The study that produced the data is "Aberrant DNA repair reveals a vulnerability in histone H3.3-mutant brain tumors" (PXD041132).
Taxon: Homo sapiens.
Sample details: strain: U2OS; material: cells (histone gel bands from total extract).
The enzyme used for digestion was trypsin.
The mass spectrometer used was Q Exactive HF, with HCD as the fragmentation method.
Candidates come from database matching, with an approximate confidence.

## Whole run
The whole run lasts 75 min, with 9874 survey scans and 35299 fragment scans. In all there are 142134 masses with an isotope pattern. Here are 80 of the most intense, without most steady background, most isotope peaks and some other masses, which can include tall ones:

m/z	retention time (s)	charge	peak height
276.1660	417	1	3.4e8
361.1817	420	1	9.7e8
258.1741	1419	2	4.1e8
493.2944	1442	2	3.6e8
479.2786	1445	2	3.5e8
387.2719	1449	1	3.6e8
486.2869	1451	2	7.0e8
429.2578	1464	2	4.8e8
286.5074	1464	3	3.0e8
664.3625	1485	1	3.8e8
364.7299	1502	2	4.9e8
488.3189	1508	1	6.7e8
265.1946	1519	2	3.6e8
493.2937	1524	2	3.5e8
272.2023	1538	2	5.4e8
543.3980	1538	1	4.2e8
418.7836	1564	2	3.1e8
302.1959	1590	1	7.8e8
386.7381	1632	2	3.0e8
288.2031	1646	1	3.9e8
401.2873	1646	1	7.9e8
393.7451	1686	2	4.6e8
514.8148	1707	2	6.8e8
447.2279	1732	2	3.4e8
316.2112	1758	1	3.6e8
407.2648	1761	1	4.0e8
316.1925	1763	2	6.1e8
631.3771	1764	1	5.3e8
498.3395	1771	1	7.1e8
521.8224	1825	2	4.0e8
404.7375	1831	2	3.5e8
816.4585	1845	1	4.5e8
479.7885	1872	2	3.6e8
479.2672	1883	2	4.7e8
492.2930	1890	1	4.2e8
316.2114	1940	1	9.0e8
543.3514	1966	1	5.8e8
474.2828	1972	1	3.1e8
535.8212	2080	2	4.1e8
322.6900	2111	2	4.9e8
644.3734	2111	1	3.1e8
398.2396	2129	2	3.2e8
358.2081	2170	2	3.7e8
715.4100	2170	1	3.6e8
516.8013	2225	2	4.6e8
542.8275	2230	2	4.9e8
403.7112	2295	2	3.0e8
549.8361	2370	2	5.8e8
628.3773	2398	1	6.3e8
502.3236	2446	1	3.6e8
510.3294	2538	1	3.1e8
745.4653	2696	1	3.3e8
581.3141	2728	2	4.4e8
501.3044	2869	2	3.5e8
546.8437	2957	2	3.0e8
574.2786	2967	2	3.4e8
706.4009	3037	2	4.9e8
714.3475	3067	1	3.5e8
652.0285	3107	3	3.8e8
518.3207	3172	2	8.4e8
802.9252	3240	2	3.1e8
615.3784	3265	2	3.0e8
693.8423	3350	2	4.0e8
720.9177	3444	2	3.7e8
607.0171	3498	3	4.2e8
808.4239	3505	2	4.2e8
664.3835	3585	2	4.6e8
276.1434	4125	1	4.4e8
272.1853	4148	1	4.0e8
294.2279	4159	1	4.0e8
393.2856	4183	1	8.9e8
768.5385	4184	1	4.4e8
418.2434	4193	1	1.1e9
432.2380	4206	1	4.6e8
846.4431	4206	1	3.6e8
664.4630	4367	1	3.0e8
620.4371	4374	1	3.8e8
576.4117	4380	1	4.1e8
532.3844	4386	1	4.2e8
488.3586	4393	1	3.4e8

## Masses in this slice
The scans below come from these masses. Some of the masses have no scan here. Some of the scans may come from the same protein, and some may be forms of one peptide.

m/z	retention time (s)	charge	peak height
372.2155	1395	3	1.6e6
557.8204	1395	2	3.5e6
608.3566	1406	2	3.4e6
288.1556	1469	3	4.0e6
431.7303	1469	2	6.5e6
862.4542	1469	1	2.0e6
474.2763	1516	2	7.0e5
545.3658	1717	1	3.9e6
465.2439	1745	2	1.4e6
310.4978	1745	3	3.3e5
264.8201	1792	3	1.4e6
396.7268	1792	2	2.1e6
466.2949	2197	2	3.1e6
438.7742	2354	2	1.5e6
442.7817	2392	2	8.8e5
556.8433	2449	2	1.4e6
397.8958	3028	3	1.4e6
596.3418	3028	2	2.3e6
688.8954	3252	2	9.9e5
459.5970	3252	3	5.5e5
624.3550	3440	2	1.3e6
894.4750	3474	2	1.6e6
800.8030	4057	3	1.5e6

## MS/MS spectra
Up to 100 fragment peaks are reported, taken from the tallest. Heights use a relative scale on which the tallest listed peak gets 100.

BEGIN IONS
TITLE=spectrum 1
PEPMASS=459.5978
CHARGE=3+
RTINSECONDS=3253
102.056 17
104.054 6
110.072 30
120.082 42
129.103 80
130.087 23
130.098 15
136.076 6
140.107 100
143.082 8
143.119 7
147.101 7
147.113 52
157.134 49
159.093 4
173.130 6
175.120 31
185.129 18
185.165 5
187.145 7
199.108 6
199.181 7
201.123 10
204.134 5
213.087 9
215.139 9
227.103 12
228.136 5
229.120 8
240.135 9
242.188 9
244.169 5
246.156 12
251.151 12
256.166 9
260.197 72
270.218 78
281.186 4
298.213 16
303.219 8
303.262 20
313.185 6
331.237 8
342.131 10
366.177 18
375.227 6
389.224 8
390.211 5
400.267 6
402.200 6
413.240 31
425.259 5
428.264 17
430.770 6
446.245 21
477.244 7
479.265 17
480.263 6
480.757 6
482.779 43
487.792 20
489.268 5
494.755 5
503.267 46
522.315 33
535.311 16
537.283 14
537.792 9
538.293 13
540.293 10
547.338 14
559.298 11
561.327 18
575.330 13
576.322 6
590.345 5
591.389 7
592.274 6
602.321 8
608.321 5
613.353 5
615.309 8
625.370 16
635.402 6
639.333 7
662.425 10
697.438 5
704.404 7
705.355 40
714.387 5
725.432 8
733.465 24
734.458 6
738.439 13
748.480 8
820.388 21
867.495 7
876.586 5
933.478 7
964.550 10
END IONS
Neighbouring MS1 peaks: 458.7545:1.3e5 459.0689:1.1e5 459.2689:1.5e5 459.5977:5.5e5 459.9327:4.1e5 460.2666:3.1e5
Proposed peptides:
* K[+56.0262]LDPELHLDIK 55%
* [+56.0262]-KLDPELHLDIK 35%
Too few site-determining ions to place the modification firmly.
Source protein: Interleukin enhancer-binding factor 2 (ILF2, Q12905)
Fragment ions under the best match: E immonium at 102.056, H immonium at 110.072, y1-H2O at 129.103, y1-NH3 at 130.087, y1 at 147.113, a1 at 157.134, y2-H2O at 242.188, y2 at 260.197, a2 at 270.218, b2-NH3 at 281.186, b2 at 298.213, y5(2+) at 313.185, int DPE at 342.131, int HLD at 366.177, y3 at 375.227, b3 at 413.240, int PELH at 477.244, int LHLD at 479.265, y8(2+) at 482.779, y9(2+) at 540.293, b9(2+) at 559.298, y5 at 625.370, b5 at 639.333, int PELHLD at 705.355, y7 at 867.495, y8 at 964.550

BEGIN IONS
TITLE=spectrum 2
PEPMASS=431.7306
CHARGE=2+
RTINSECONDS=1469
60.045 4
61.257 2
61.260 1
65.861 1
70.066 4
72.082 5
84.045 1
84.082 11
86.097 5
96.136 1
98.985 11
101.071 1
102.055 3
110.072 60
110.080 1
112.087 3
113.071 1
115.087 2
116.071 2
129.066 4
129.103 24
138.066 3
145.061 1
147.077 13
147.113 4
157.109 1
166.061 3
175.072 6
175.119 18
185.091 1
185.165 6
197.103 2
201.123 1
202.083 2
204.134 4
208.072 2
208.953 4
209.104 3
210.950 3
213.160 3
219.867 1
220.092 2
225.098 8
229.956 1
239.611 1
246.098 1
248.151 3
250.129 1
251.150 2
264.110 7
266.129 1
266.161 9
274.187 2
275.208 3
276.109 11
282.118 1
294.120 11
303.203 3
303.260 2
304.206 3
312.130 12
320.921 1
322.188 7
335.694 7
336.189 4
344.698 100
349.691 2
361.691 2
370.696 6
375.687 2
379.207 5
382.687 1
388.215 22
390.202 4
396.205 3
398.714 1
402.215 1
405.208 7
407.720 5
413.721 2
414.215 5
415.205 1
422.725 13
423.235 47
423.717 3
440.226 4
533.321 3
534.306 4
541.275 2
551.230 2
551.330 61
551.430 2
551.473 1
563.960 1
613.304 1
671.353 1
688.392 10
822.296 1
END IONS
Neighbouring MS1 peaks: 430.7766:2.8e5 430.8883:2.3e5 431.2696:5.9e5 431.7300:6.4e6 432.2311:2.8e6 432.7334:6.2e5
Proposed peptides:
* SSHKTFR 99%
Source protein: Large ribosomal subunit protein eL39 (RPL39, P62891)
Fragment ions: a1 at 60.045, K-NH3 immonium at 84.082, H immonium at 110.072, R-NH3 immonium at 112.087, a2 at 147.077, y1-H2O at 157.109, b2 at 175.072, y1 at 175.119, int SH-CO at 197.103, int SH at 225.098, int HK at 266.161, b3-H2O at 294.120, b3 at 312.130, y2 at 322.188, y5-H2O(2+) at 335.694, y5-NH3(2+) at 336.189, y5(2+) at 344.698, y6-H2O(2+) at 379.207, y6(2+) at 388.215, parent-H2O(2+) at 422.725, y3 at 423.235, b4 at 440.226, y4-H2O at 533.321, y4-NH3 at 534.306, b5 at 541.275, y4 at 551.330, y5 at 688.392

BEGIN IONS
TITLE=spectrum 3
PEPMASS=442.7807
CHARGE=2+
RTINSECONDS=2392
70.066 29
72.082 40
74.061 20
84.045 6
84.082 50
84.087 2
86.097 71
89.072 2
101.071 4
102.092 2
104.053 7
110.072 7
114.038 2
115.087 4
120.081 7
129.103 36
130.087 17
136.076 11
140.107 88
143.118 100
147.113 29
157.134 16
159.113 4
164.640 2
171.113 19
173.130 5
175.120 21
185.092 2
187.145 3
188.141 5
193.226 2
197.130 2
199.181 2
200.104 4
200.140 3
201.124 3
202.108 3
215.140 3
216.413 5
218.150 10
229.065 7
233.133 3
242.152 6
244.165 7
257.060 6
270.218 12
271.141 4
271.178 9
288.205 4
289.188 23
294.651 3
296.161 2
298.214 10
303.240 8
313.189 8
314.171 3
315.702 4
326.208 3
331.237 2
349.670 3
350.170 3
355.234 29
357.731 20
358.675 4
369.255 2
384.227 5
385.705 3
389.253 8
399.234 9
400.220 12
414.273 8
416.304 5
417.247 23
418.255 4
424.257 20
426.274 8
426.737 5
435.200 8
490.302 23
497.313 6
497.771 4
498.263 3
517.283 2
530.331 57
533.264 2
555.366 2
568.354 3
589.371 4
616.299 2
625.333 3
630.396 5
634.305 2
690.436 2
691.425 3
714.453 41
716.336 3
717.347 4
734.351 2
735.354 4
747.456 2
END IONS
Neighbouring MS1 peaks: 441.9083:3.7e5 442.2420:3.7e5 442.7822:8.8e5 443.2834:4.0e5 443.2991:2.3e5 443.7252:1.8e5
Proposed peptides:
* GLK[+56.0262]IQAAK 90%
Source protein: Actin-related protein 10 (ACTR10, Q9NZ32)
Fragment ions: Q-NH3 immonium at 84.045, K-NH3 immonium at 84.082, L/I immonium at 86.097, Q immonium at 101.071, y1-H2O at 129.103, y1-NH3 at 130.087, a2 at 143.118, y1 at 147.113, b2 at 171.113, int QA at 200.104, y2-H2O at 200.140, y2-NH3 at 201.124, y2 at 218.150, int IQ at 242.152, int LK[+56.0262]-CO at 270.218, int QAA at 271.141, y3-H2O at 271.178, y3 at 289.188, int LK[+56.0262] at 298.214, int IQA at 313.189, b3 at 355.234, y6(2+) at 357.731, int IQAA at 384.227, y4-H2O at 399.234, y4-NH3 at 400.220, y7(2+) at 414.273, y4 at 417.247, int K[+56.0262]IQ at 426.274, int K[+56.0262]IQA at 497.313, y5 at 530.331, y6 at 714.453

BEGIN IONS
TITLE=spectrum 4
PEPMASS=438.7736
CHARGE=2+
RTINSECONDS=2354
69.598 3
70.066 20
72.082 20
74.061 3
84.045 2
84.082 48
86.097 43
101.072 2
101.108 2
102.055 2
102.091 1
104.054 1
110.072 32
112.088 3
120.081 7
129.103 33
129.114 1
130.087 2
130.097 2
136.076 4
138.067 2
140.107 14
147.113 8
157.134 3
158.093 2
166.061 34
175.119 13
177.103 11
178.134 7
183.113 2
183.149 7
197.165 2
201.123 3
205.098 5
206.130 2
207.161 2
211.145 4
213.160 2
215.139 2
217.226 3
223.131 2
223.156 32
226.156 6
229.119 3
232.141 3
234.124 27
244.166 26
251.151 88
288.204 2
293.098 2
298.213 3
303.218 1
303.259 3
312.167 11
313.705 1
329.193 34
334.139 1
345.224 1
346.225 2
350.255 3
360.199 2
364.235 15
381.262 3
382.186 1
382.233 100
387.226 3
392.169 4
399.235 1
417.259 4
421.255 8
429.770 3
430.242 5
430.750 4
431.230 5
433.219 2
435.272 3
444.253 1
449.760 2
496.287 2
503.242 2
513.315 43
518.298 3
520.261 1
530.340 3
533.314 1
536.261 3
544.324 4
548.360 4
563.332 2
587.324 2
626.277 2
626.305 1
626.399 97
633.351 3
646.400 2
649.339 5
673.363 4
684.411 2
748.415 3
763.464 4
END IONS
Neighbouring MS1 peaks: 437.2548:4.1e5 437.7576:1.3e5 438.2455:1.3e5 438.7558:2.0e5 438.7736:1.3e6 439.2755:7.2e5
Proposed peptides:
* LHLK[+56.0262]PGR 90%
Source protein: Inter-alpha-trypsin inhibitor heavy chain H2 (Fragments) (ITIH2, P56651, Bos taurus), a common contaminant
Fragment ions: P immonium at 70.066, L/I immonium at 86.097, H immonium at 110.072, R-NH3 immonium at 112.088, R immonium at 129.114, y1-NH3 at 158.093, y1 at 175.119, a2 at 223.156, y2 at 232.141, b2 at 251.151, int LK[+56.0262] at 298.213, y3-NH3 at 312.167, y5(2+) at 313.705, y3 at 329.193, b3-H2O at 346.225, b3 at 364.235, y6(2+) at 382.233, parent-H2O(2+) at 429.770, int HLK[+56.0262] at 435.272, y4-NH3 at 496.287, y4 at 513.315, b4-H2O at 530.340, b4 at 548.360, y5 at 626.399, y6 at 763.464

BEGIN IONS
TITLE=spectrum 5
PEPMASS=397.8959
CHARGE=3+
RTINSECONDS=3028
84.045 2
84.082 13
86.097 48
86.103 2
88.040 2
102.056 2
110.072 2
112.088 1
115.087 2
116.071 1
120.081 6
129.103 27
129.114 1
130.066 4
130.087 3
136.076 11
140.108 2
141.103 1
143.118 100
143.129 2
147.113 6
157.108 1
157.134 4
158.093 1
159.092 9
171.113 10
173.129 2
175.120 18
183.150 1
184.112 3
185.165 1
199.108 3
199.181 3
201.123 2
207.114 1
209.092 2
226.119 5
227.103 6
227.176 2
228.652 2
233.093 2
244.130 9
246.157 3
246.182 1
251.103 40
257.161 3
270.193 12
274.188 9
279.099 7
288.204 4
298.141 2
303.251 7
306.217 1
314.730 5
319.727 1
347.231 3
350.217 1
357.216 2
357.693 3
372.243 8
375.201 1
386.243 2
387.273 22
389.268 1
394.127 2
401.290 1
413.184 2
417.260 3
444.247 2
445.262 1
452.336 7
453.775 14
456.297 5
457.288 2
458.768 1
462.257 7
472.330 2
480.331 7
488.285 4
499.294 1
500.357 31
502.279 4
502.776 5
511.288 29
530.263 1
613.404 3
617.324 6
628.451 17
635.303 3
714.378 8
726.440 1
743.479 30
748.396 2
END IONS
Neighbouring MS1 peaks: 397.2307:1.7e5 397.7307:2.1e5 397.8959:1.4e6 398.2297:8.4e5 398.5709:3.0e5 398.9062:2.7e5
Proposed peptides:
* GIDYDKLIVR 99%
Source protein: Tryptophan--tRNA ligase, cytoplasmic (WARS1, P23381)
Fragment ions: K-NH3 immonium at 84.082, L/I immonium at 86.097, D immonium at 88.040, R-NH3 immonium at 112.088, R immonium at 129.114, Y immonium at 136.076, a2 at 143.118, y1-H2O at 157.108, y1-NH3 at 158.093, b2 at 171.113, y1 at 175.120, int LI-CO at 199.181, int LI at 227.176, int DK at 244.130, int DY-CO at 251.103, y2-NH3 at 257.161, y2 at 274.188, int DY at 279.099, y5-NH3(2+) at 306.217, y5(2+) at 314.730, int DKL at 357.216, y6(2+) at 372.243, y3 at 387.273, int DYD at 394.127, y7-NH3(2+) at 445.262, y7(2+) at 453.775, y4 at 500.357, y8-H2O(2+) at 502.279, y8-NH3(2+) at 502.776, y8(2+) at 511.288, y5 at 628.451, y6 at 743.479

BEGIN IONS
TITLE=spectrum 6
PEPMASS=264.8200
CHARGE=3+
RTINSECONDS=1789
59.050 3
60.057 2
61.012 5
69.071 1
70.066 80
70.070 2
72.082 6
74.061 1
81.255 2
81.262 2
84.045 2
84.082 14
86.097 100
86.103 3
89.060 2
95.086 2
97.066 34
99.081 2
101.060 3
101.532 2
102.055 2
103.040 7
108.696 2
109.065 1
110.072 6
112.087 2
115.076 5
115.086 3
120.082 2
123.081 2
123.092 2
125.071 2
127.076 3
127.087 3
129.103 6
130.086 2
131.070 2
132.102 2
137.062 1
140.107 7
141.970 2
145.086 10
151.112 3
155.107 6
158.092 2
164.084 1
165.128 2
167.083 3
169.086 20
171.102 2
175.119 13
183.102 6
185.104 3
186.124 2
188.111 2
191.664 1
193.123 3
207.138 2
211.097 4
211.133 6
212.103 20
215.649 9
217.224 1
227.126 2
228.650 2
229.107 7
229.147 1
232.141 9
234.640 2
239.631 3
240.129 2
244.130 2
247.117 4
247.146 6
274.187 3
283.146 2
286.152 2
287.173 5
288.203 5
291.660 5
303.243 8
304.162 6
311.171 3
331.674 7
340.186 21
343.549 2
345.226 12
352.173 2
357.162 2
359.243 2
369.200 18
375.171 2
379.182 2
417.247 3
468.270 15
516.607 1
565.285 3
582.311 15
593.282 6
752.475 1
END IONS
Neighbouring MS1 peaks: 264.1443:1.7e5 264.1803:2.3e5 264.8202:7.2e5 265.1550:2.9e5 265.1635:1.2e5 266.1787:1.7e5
Proposed peptides:
* LPNVHGR 99%
Source protein: Aminoacyl tRNA synthase complex-interacting multifunctional protein 2 (AIMP2, Q13155)
Fragment ions: P immonium at 70.066, V immonium at 72.082, L/I immonium at 86.097, H immonium at 110.072, R-NH3 immonium at 112.087, y1-NH3 at 158.092, y1 at 175.119, y3(2+) at 185.104, int PN at 212.103, y6(3+) at 227.126, y2 at 232.141, y4(2+) at 234.640, y5-NH3(2+) at 283.146, y5(2+) at 291.660, int PNV at 311.171, y6-NH3(2+) at 331.674, y6(2+) at 340.186, y3-NH3 at 352.173, y3 at 369.200, y4 at 468.270, y5-NH3 at 565.285, y5 at 582.311

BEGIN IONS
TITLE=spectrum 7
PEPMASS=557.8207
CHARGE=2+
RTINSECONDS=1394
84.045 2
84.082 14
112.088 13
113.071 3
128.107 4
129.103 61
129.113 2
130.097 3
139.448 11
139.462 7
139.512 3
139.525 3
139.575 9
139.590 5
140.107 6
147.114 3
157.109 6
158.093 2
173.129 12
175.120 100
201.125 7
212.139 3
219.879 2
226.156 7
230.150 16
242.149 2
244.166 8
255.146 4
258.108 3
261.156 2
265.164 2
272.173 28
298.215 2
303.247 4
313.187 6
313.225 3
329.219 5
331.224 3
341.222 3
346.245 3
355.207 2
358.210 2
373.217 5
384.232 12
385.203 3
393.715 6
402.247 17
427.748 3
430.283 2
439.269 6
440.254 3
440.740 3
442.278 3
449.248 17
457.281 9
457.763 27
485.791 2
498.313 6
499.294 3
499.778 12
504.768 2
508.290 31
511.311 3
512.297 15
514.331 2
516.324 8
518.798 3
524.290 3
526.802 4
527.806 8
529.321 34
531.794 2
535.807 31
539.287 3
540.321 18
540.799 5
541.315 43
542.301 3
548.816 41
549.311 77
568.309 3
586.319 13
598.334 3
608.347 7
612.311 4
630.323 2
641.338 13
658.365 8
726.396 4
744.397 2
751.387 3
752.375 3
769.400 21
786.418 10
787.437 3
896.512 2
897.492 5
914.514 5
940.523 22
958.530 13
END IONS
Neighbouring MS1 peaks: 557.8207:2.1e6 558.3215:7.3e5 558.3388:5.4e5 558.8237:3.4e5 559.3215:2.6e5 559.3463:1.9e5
Proposed peptides:
* VTKQEPTRR 99%
Source protein: High mobility group nucleosome-binding domain-containing protein 3 (HMGN3, Q15651)
Fragment ions: E-H2O immonium at 84.045, K-NH3 immonium at 84.082, R-NH3 immonium at 112.088, R immonium at 129.113, y1-H2O at 157.109, y1-NH3 at 158.093, a2 at 173.129, y1 at 175.120, b2 at 201.125, int TK-H2O at 212.139, int TK at 230.150, int QE at 258.108, y4(2+) at 265.164, b3 at 329.219, y2 at 331.224, int PTR at 355.207, int TKQ at 358.210, y6-NH3(2+) at 385.203, y6(2+) at 393.715, b4-H2O at 439.269, b4-NH3 at 440.254, y7-NH3(2+) at 449.248, b4 at 457.281, y7(2+) at 457.763, y8-NH3(2+) at 499.778, y8(2+) at 508.290, y4-H2O at 511.311, y4-NH3 at 512.297, y4 at 529.321, parent-H2O(2+) at 548.816, parent-NH3(2+) at 549.311, b5-H2O at 568.309, b5 at 586.319, y5-NH3 at 641.338, y5 at 658.365, y6-NH3 at 769.400, y6 at 786.418, y7-H2O at 896.512, y7-NH3 at 897.492, y7 at 914.514, b8 at 940.523

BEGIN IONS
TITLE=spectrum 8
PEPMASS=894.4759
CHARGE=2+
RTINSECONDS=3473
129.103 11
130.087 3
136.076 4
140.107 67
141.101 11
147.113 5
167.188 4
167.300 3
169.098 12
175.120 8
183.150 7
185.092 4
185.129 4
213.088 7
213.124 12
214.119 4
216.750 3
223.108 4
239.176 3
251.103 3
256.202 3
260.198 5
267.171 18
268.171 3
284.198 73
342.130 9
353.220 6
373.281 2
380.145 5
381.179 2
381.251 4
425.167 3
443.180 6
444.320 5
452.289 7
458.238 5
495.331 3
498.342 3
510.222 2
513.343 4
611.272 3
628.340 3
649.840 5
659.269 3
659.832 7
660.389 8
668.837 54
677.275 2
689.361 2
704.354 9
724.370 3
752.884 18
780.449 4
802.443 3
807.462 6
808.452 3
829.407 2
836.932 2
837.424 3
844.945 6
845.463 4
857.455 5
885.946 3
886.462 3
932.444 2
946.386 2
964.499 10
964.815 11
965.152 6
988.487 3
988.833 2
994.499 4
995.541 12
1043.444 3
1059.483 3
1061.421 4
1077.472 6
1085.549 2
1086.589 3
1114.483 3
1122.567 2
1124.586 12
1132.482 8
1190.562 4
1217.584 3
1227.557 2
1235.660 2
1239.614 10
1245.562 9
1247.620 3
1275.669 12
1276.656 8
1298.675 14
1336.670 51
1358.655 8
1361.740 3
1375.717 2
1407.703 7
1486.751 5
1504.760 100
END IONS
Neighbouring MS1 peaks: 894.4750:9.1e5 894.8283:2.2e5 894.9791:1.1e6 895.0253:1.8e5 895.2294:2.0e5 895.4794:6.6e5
Proposed peptides:
* VK[+56.0262]PAPDETSFSEALLK 90%
Source protein: Interleukin enhancer-binding factor 2 (ILF2, Q12905)
Fragment ions: y1-H2O at 129.103, y1-NH3 at 130.087, int PA-CO at 141.101, y1 at 147.113, int PA at 169.098, int PD-CO at 185.092, int AL at 185.129, int PD at 213.088, a2 at 256.202, y2 at 260.198, b2-NH3 at 267.171, b2 at 284.198, int PDE at 342.130, int K[+56.0262]PA at 353.220, y3 at 373.281, int PAPD at 381.179, b3 at 381.251, int PDET at 443.180, y4 at 444.320, b4 at 452.289, int PAPDE at 510.222, int PAPDET at 611.272, y12-H2O(2+) at 659.832, y6 at 660.389, y12(2+) at 668.837, int PDETSF at 677.275, y13(2+) at 704.354, y14(2+) at 752.884, y7 at 807.462, y15(2+) at 844.945, y9 at 995.541, y10 at 1124.586, y11 at 1239.614, y12 at 1336.670, y13 at 1407.703, y14-H2O at 1486.751, y14 at 1504.760

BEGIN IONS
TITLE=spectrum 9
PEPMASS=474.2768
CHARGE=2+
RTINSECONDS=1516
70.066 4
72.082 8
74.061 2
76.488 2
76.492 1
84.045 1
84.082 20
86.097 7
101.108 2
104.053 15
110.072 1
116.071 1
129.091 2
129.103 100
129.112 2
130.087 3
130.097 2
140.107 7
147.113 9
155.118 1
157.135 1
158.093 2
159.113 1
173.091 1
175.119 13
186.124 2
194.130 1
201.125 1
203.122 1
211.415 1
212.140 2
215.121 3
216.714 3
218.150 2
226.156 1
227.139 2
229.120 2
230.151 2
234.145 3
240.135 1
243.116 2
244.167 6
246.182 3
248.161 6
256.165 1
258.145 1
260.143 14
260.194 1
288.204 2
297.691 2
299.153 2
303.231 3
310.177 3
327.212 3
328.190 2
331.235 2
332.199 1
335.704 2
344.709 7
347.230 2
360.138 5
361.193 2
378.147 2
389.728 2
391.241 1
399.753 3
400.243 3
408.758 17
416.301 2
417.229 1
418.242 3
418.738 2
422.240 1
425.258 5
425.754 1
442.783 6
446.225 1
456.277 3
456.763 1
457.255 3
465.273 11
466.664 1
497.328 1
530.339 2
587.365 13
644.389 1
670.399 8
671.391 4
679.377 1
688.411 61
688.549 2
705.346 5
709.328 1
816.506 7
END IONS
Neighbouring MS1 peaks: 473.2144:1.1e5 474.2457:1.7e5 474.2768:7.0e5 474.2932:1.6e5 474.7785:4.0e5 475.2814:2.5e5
Proposed peptides:
* MKTGNKIR 99%
Source protein: Large ribosomal subunit protein eL39 (RPL39, P62891) (or a close relative)
Fragment ions: T immonium at 74.061, K-NH3 immonium at 84.082, L/I immonium at 86.097, K immonium at 101.108, M immonium at 104.053, y1-NH3 at 158.093, y1 at 175.119, int KT-H2O at 212.140, int KT at 230.151, b2-NH3 at 243.116, b2 at 260.143, y2 at 288.204, y6-H2O(2+) at 335.704, y6(2+) at 344.709, b3 at 361.193, y7-H2O(2+) at 399.753, y7-NH3(2+) at 400.243, y7(2+) at 408.758, y3 at 416.301, parent-H2O(2+) at 465.273, y4 at 530.339, y5 at 587.365, y6-H2O at 670.399, y6-NH3 at 671.391, y6 at 688.411, y7 at 816.506

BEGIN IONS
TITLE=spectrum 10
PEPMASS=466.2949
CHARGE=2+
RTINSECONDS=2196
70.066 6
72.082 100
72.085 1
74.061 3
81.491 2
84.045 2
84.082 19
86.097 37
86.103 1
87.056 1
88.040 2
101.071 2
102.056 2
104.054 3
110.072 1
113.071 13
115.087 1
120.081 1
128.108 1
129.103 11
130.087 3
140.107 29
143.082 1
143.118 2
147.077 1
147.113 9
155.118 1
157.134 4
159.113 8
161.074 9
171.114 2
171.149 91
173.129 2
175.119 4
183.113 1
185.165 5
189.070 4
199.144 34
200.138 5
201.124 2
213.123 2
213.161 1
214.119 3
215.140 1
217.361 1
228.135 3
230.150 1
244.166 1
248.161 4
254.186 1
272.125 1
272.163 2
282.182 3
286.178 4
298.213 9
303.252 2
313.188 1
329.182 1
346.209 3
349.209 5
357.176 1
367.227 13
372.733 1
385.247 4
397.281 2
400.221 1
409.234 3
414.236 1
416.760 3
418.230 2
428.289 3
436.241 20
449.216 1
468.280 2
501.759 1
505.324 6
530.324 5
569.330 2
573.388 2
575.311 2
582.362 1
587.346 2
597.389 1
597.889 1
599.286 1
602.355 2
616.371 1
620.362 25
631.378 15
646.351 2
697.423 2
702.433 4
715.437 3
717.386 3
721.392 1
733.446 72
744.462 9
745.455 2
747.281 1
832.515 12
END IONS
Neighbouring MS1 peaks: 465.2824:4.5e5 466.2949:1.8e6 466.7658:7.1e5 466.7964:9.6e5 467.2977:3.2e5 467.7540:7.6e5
Proposed peptides:
* VVLK[+56.0262]STTK 90%
Source protein: Chromatin target of PRMT1 protein (CHTOP, Q9Y3Y2)
Fragment ions: V immonium at 72.082, T immonium at 74.061, K-NH3 immonium at 84.082, L/I immonium at 86.097, y1-H2O at 129.103, y1-NH3 at 130.087, y1 at 147.113, a2 at 171.149, int VL-CO at 185.165, b2 at 199.144, int VL at 213.161, y2-H2O at 230.150, int K[+56.0262]S-CO at 244.166, y2 at 248.161, int K[+56.0262]S at 272.163, int LK[+56.0262] at 298.213, y3 at 349.209, y6(2+) at 367.227, int LK[+56.0262]S at 385.247, int VLK[+56.0262] at 397.281, y7(2+) at 416.760, y4-H2O at 418.230, y4 at 436.241, y5-H2O at 602.355, y5 at 620.362, y6-H2O at 715.437, y6 at 733.446, y7 at 832.515

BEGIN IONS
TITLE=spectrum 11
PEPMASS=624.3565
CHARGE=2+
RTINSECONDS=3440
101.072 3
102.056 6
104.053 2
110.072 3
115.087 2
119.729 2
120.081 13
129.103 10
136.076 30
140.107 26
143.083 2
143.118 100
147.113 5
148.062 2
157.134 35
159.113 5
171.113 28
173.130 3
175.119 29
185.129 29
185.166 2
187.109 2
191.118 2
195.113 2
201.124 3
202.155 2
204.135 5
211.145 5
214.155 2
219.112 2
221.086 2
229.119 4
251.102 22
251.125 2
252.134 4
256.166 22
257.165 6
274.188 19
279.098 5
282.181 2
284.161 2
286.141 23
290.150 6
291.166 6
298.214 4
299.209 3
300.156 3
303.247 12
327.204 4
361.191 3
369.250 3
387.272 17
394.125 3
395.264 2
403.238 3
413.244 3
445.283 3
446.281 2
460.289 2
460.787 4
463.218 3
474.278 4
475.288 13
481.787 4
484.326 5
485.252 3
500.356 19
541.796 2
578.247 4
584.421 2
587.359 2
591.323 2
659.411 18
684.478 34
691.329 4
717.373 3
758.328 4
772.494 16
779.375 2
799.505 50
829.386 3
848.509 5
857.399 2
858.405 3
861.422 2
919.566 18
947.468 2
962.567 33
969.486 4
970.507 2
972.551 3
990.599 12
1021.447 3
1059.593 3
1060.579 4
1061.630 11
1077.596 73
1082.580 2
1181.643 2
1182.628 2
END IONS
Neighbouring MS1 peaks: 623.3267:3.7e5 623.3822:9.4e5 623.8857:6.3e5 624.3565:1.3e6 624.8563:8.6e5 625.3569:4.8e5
Against scan 5, this peptide measures about 56.03 Da heavier. Shared peaks include that scan's b2, y1, y2, y3 and y4. Moved by the same mass, divided by the ion's charge: scan 5's y5 to 684.478, y6 to 799.505, y7(2+) to 481.787.
Proposed peptides:
* GIDYDK[+56.0262]LIVR 90%
Source protein: Tryptophan--tRNA ligase, cytoplasmic (WARS1, P23381)
Fragment ions: Y immonium at 136.076, a2 at 143.118, b2 at 171.113, y1 at 175.119, int ID-CO at 201.124, int ID at 229.119, int DY-CO at 251.102, y2 at 274.188, int DY at 279.098, b3 at 286.141, int K[+56.0262]L at 298.214, int DK[+56.0262] at 300.156, y3 at 387.272, int DYD at 394.125, int YDK[+56.0262] at 463.218, y7(2+) at 481.787, y4 at 500.356, int DYDK[+56.0262] at 578.247, y5 at 684.478, y6 at 799.505, y7 at 962.567, y8-H2O at 1059.593, y8 at 1077.596

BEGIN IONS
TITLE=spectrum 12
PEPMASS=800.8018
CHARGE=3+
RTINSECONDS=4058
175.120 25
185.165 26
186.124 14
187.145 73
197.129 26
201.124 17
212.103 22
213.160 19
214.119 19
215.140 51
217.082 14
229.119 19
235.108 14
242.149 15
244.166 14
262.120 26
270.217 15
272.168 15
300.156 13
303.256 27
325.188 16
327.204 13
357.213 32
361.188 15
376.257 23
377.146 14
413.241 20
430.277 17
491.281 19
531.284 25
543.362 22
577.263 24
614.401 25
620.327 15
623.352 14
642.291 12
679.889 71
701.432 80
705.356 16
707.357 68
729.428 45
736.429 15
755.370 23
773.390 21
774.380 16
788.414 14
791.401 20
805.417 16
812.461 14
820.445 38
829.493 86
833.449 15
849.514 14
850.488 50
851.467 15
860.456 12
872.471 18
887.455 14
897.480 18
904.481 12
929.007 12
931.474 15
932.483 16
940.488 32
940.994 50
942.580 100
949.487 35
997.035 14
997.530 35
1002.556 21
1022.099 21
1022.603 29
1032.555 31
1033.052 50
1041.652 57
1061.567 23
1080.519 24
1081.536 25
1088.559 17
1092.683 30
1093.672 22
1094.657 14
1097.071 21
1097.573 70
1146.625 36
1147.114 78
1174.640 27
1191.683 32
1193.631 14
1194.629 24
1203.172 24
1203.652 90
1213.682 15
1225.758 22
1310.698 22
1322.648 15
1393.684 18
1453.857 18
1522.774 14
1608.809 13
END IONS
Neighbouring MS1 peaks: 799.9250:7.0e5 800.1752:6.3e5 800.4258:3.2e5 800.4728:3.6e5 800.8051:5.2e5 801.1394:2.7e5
Proposed peptides:
* KLDPELHLDIK[+56.0262]VLQSALAAIR selected as M+1 90%
Source protein: Interleukin enhancer-binding factor 2 (ILF2, Q12905)
Fragment ions: y1 at 175.120, int ALAA at 327.204, b3 at 357.213, int DIK[+56.0262] at 413.241, y4 at 430.277, b9(2+) at 531.284, y5 at 543.362, y6 at 614.401, b11(2+) at 679.889, y7 at 701.432, int PELHLD at 705.356, b12(2+) at 729.428, y8-NH3 at 812.461, y8 at 829.493, b7 at 833.449, y9 at 942.580, y18(2+) at 1022.099, y18(2+) isotope at 1022.603, y10 at 1041.652, b9 at 1061.567, b10 at 1174.640, y11 at 1225.758, y13 at 1453.857

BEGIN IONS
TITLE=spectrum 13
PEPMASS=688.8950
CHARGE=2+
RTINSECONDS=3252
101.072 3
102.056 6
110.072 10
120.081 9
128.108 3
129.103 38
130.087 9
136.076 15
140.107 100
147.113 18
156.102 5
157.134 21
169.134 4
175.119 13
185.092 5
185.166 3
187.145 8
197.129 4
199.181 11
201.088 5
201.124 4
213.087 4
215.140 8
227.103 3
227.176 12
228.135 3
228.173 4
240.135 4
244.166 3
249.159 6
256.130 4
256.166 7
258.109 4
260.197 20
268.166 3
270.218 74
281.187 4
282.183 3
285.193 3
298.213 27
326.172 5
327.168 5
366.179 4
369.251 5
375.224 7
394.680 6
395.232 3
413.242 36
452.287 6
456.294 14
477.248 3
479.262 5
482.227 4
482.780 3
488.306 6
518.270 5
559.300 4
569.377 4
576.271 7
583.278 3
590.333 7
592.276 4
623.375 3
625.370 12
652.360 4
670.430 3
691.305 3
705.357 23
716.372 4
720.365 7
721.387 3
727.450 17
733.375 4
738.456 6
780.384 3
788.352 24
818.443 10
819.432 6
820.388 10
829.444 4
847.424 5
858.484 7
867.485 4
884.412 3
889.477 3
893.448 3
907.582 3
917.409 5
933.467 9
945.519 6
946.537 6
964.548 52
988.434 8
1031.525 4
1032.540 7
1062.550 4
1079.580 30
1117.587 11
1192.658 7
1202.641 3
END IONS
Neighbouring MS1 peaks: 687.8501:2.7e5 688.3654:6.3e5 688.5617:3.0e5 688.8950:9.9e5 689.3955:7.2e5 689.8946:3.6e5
Proposed peptides:
* K[+56.0262]LDPELHLDIK 90%
Source protein: Interleukin enhancer-binding factor 2 (ILF2, Q12905)
Fragment ions: E immonium at 102.056, H immonium at 110.072, y1-H2O at 129.103, y1-NH3 at 130.087, y1 at 147.113, a1 at 157.134, y2 at 260.197, a2 at 270.218, b2-NH3 at 281.187, b2 at 298.213, int LDP at 326.172, int HLD at 366.179, y3 at 375.224, b3-H2O at 395.232, b3 at 413.242, int PELH at 477.248, int LHLD at 479.262, y8(2+) at 482.780, y4 at 488.306, b9(2+) at 559.300, int PELHL at 590.333, y5 at 625.370, int PELHLD at 705.357, y6 at 738.456, y7 at 867.485, b7 at 889.477, y8-H2O at 946.537, y8 at 964.548, y9-NH3 at 1062.550, y9 at 1079.580, b9 at 1117.587, y10 at 1192.658

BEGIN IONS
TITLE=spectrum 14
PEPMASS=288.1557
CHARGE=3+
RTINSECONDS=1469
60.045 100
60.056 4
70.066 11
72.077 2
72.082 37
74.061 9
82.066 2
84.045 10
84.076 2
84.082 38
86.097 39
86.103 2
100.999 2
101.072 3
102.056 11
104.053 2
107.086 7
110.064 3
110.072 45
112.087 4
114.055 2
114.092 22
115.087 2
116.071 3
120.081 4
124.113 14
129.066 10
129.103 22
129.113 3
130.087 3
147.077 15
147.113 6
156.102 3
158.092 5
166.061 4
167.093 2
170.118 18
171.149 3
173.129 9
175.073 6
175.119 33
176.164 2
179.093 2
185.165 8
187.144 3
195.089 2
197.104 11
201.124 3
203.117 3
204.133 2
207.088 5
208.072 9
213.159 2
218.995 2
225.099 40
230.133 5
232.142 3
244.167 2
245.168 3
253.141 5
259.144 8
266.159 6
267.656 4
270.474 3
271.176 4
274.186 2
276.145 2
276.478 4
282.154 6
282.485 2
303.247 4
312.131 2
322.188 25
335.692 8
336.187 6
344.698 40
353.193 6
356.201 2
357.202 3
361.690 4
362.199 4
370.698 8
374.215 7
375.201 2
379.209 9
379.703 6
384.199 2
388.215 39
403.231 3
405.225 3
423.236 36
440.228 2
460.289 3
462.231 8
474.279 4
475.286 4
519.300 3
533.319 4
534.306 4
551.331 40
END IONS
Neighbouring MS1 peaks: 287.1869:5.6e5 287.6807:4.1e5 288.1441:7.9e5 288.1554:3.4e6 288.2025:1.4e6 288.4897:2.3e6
The same neutral mass as scan 2, in a different charge state and at about the same time. The peaks in common include that scan's b3, b4, y1, y2, y3, y4, y5(2+) and y6(2+).
Proposed peptides:
* SSHKTFR 99%
Source protein: Large ribosomal subunit protein eL39 (RPL39, P62891)
Fragment ions: a1 at 60.045, T immonium at 74.061, K-NH3 immonium at 84.082, H immonium at 110.072, R-NH3 immonium at 112.087, F immonium at 120.081, R immonium at 129.113, a2 at 147.077, y1-NH3 at 158.092, b2 at 175.073, y1 at 175.119, int SH-CO at 197.104, y3-H2O(2+) at 203.117, int SH-H2O at 207.088, int SH at 225.099, y6(3+) at 259.144, int HK at 266.159, y4-NH3(2+) at 267.656, parent-H2O(3+) at 282.154, b3 at 312.131, y2 at 322.188, y5-H2O(2+) at 335.692, y5-NH3(2+) at 336.187, y5(2+) at 344.698, int SHK at 353.193, y6-H2O(2+) at 379.209, y6-NH3(2+) at 379.703, y6(2+) at 388.215, y3-H2O at 405.225, y3 at 423.236, b4 at 440.228, y4-H2O at 533.319, y4-NH3 at 534.306, y4 at 551.331

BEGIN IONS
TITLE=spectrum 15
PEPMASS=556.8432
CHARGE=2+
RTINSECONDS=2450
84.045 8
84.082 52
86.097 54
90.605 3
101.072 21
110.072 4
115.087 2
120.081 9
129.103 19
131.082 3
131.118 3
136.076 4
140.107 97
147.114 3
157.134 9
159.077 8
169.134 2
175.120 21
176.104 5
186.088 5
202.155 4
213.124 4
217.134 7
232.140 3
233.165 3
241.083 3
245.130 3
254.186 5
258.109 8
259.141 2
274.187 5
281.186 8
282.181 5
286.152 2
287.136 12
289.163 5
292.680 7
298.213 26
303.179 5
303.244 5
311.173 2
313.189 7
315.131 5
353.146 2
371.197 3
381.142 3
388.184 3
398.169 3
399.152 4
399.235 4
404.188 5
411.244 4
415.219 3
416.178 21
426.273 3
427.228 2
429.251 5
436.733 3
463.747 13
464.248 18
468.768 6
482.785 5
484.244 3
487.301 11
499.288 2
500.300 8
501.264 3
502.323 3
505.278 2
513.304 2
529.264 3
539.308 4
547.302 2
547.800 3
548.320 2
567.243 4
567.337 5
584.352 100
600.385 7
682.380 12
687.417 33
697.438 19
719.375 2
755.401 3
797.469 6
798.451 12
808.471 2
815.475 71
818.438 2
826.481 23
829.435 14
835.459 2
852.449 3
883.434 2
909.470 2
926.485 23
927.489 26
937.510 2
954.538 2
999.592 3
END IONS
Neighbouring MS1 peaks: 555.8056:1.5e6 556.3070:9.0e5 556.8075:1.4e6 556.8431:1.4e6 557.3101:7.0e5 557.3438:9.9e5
Proposed peptides:
* LK[+56.0262]QSLK[+56.0262]QR 90%
Source protein: Chromatin target of PRMT1 protein (CHTOP, Q9Y3Y2)
Fragment ions: Q-NH3 immonium at 84.045, L/I immonium at 86.097, Q immonium at 101.072, y1 at 175.120, b2-NH3 at 281.186, y2-NH3 at 286.152, b2 at 298.213, y2 at 303.179, y6-H2O(2+) at 399.235, b3 at 426.273, y3 at 487.301, y7(2+) at 500.300, b4 at 513.304, y4 at 600.385, y5 at 687.417, y6-H2O at 797.469, y6-NH3 at 798.451, y6 at 815.475, y7 at 999.592

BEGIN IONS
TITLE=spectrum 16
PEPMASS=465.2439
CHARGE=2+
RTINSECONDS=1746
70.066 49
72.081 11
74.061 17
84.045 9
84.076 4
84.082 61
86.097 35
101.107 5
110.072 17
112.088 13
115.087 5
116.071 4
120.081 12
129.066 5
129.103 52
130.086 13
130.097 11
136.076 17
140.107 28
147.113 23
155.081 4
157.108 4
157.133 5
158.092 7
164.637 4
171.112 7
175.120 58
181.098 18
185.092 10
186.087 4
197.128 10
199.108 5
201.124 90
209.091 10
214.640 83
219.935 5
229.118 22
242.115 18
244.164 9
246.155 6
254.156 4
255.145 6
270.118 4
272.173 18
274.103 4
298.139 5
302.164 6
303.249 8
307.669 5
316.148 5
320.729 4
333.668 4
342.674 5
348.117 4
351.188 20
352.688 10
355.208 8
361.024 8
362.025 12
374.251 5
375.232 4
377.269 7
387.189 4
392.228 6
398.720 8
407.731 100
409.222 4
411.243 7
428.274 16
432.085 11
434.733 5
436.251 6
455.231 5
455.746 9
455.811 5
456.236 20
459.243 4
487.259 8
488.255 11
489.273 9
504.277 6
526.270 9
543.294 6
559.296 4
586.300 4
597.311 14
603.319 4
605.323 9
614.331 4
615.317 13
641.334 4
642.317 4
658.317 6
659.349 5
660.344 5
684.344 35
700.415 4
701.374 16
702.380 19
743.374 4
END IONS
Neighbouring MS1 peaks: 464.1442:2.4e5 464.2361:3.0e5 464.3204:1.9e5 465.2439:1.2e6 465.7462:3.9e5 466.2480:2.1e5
Proposed peptides:
* DLSADRPR 99%
Source protein: mRNA decay activator protein ZFP36L1 (ZFP36L1, Q07352)
Fragment ions: P immonium at 70.066, L/I immonium at 86.097, R-NH3 immonium at 112.088, y1-H2O at 157.108, y1-NH3 at 158.092, y1 at 175.120, a2 at 201.124, b2 at 229.118, y2-NH3 at 255.145, y2 at 272.173, int SAD at 274.103, b3-H2O at 298.139, y5(2+) at 307.669, b3 at 316.148, y6-NH3(2+) at 342.674, y6(2+) at 351.188, b4 at 387.189, y7-H2O(2+) at 398.720, y7(2+) at 407.731, y3-NH3 at 411.243, y3 at 428.274, parent-H2O(2+) at 456.236, y4-NH3 at 526.270, y4 at 543.294, y5-NH3 at 597.311, y5 at 614.331, b6 at 658.317, y6-NH3 at 684.344, y6 at 701.374

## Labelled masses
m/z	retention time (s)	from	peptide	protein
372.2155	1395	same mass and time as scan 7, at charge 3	VTKQEPTRR	HMGN3
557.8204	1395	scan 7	VTKQEPTRR	HMGN3
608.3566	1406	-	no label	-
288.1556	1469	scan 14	SSHKTFR	RPL39
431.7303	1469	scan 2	SSHKTFR	RPL39
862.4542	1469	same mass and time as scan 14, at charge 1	SSHKTFR	RPL39
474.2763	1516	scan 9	MKTGNKIR	RPL39 (or a close relative)
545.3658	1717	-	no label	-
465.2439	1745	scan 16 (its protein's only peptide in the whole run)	DLSADRPR	ZFP36L1 (rests on one peptide)
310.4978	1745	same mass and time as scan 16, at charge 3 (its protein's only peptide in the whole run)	DLSADRPR	ZFP36L1 (rests on one peptide)
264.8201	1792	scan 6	LPNVHGR	AIMP2
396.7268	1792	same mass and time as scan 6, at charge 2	LPNVHGR	AIMP2
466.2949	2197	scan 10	VVLK[+56.0262]STTK	CHTOP
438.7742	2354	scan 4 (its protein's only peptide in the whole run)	LHLK[+56.0262]PGR	ITIH2 of Bos taurus, a contaminant (rests on one peptide)
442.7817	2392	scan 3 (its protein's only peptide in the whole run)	GLK[+56.0262]IQAAK	ACTR10 (rests on one peptide)
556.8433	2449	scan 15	LK[+56.0262]QSLK[+56.0262]QR	CHTOP
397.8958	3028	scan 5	GIDYDKLIVR	WARS1
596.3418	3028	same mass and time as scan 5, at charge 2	GIDYDKLIVR	WARS1
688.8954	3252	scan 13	K[+56.0262]LDPELHLDIK	ILF2
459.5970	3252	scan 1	K[+56.0262]LDPELHLDIK (site uncertain)	ILF2
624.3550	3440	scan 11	GIDYDK[+56.0262]LIVR	WARS1
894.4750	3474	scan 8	VK[+56.0262]PAPDETSFSEALLK	ILF2
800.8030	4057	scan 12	KLDPELHLDIK[+56.0262]VLQSALAAIR selected as M+1	ILF2

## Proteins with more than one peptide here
- Scans 1, 8, 12 and 13: 3 peptides of Interleukin enhancer-binding factor 2 (ILF2, Q12905). These scans cover residues 44-59 and 186-206 of its 390 residues.
- Scans 2, 9 and 14: 2 peptides of Large ribosomal subunit protein eL39 (RPL39, P62891). These scans cover residues 2-8 and 29-36 of its 51 residues. 1 of the peptides could also come from a close relative.
- Scans 10 and 15: 2 peptides of Chromatin target of PRMT1 protein (CHTOP, Q9Y3Y2). These scans cover residues 9-16 and 71-78 of its 248 residues.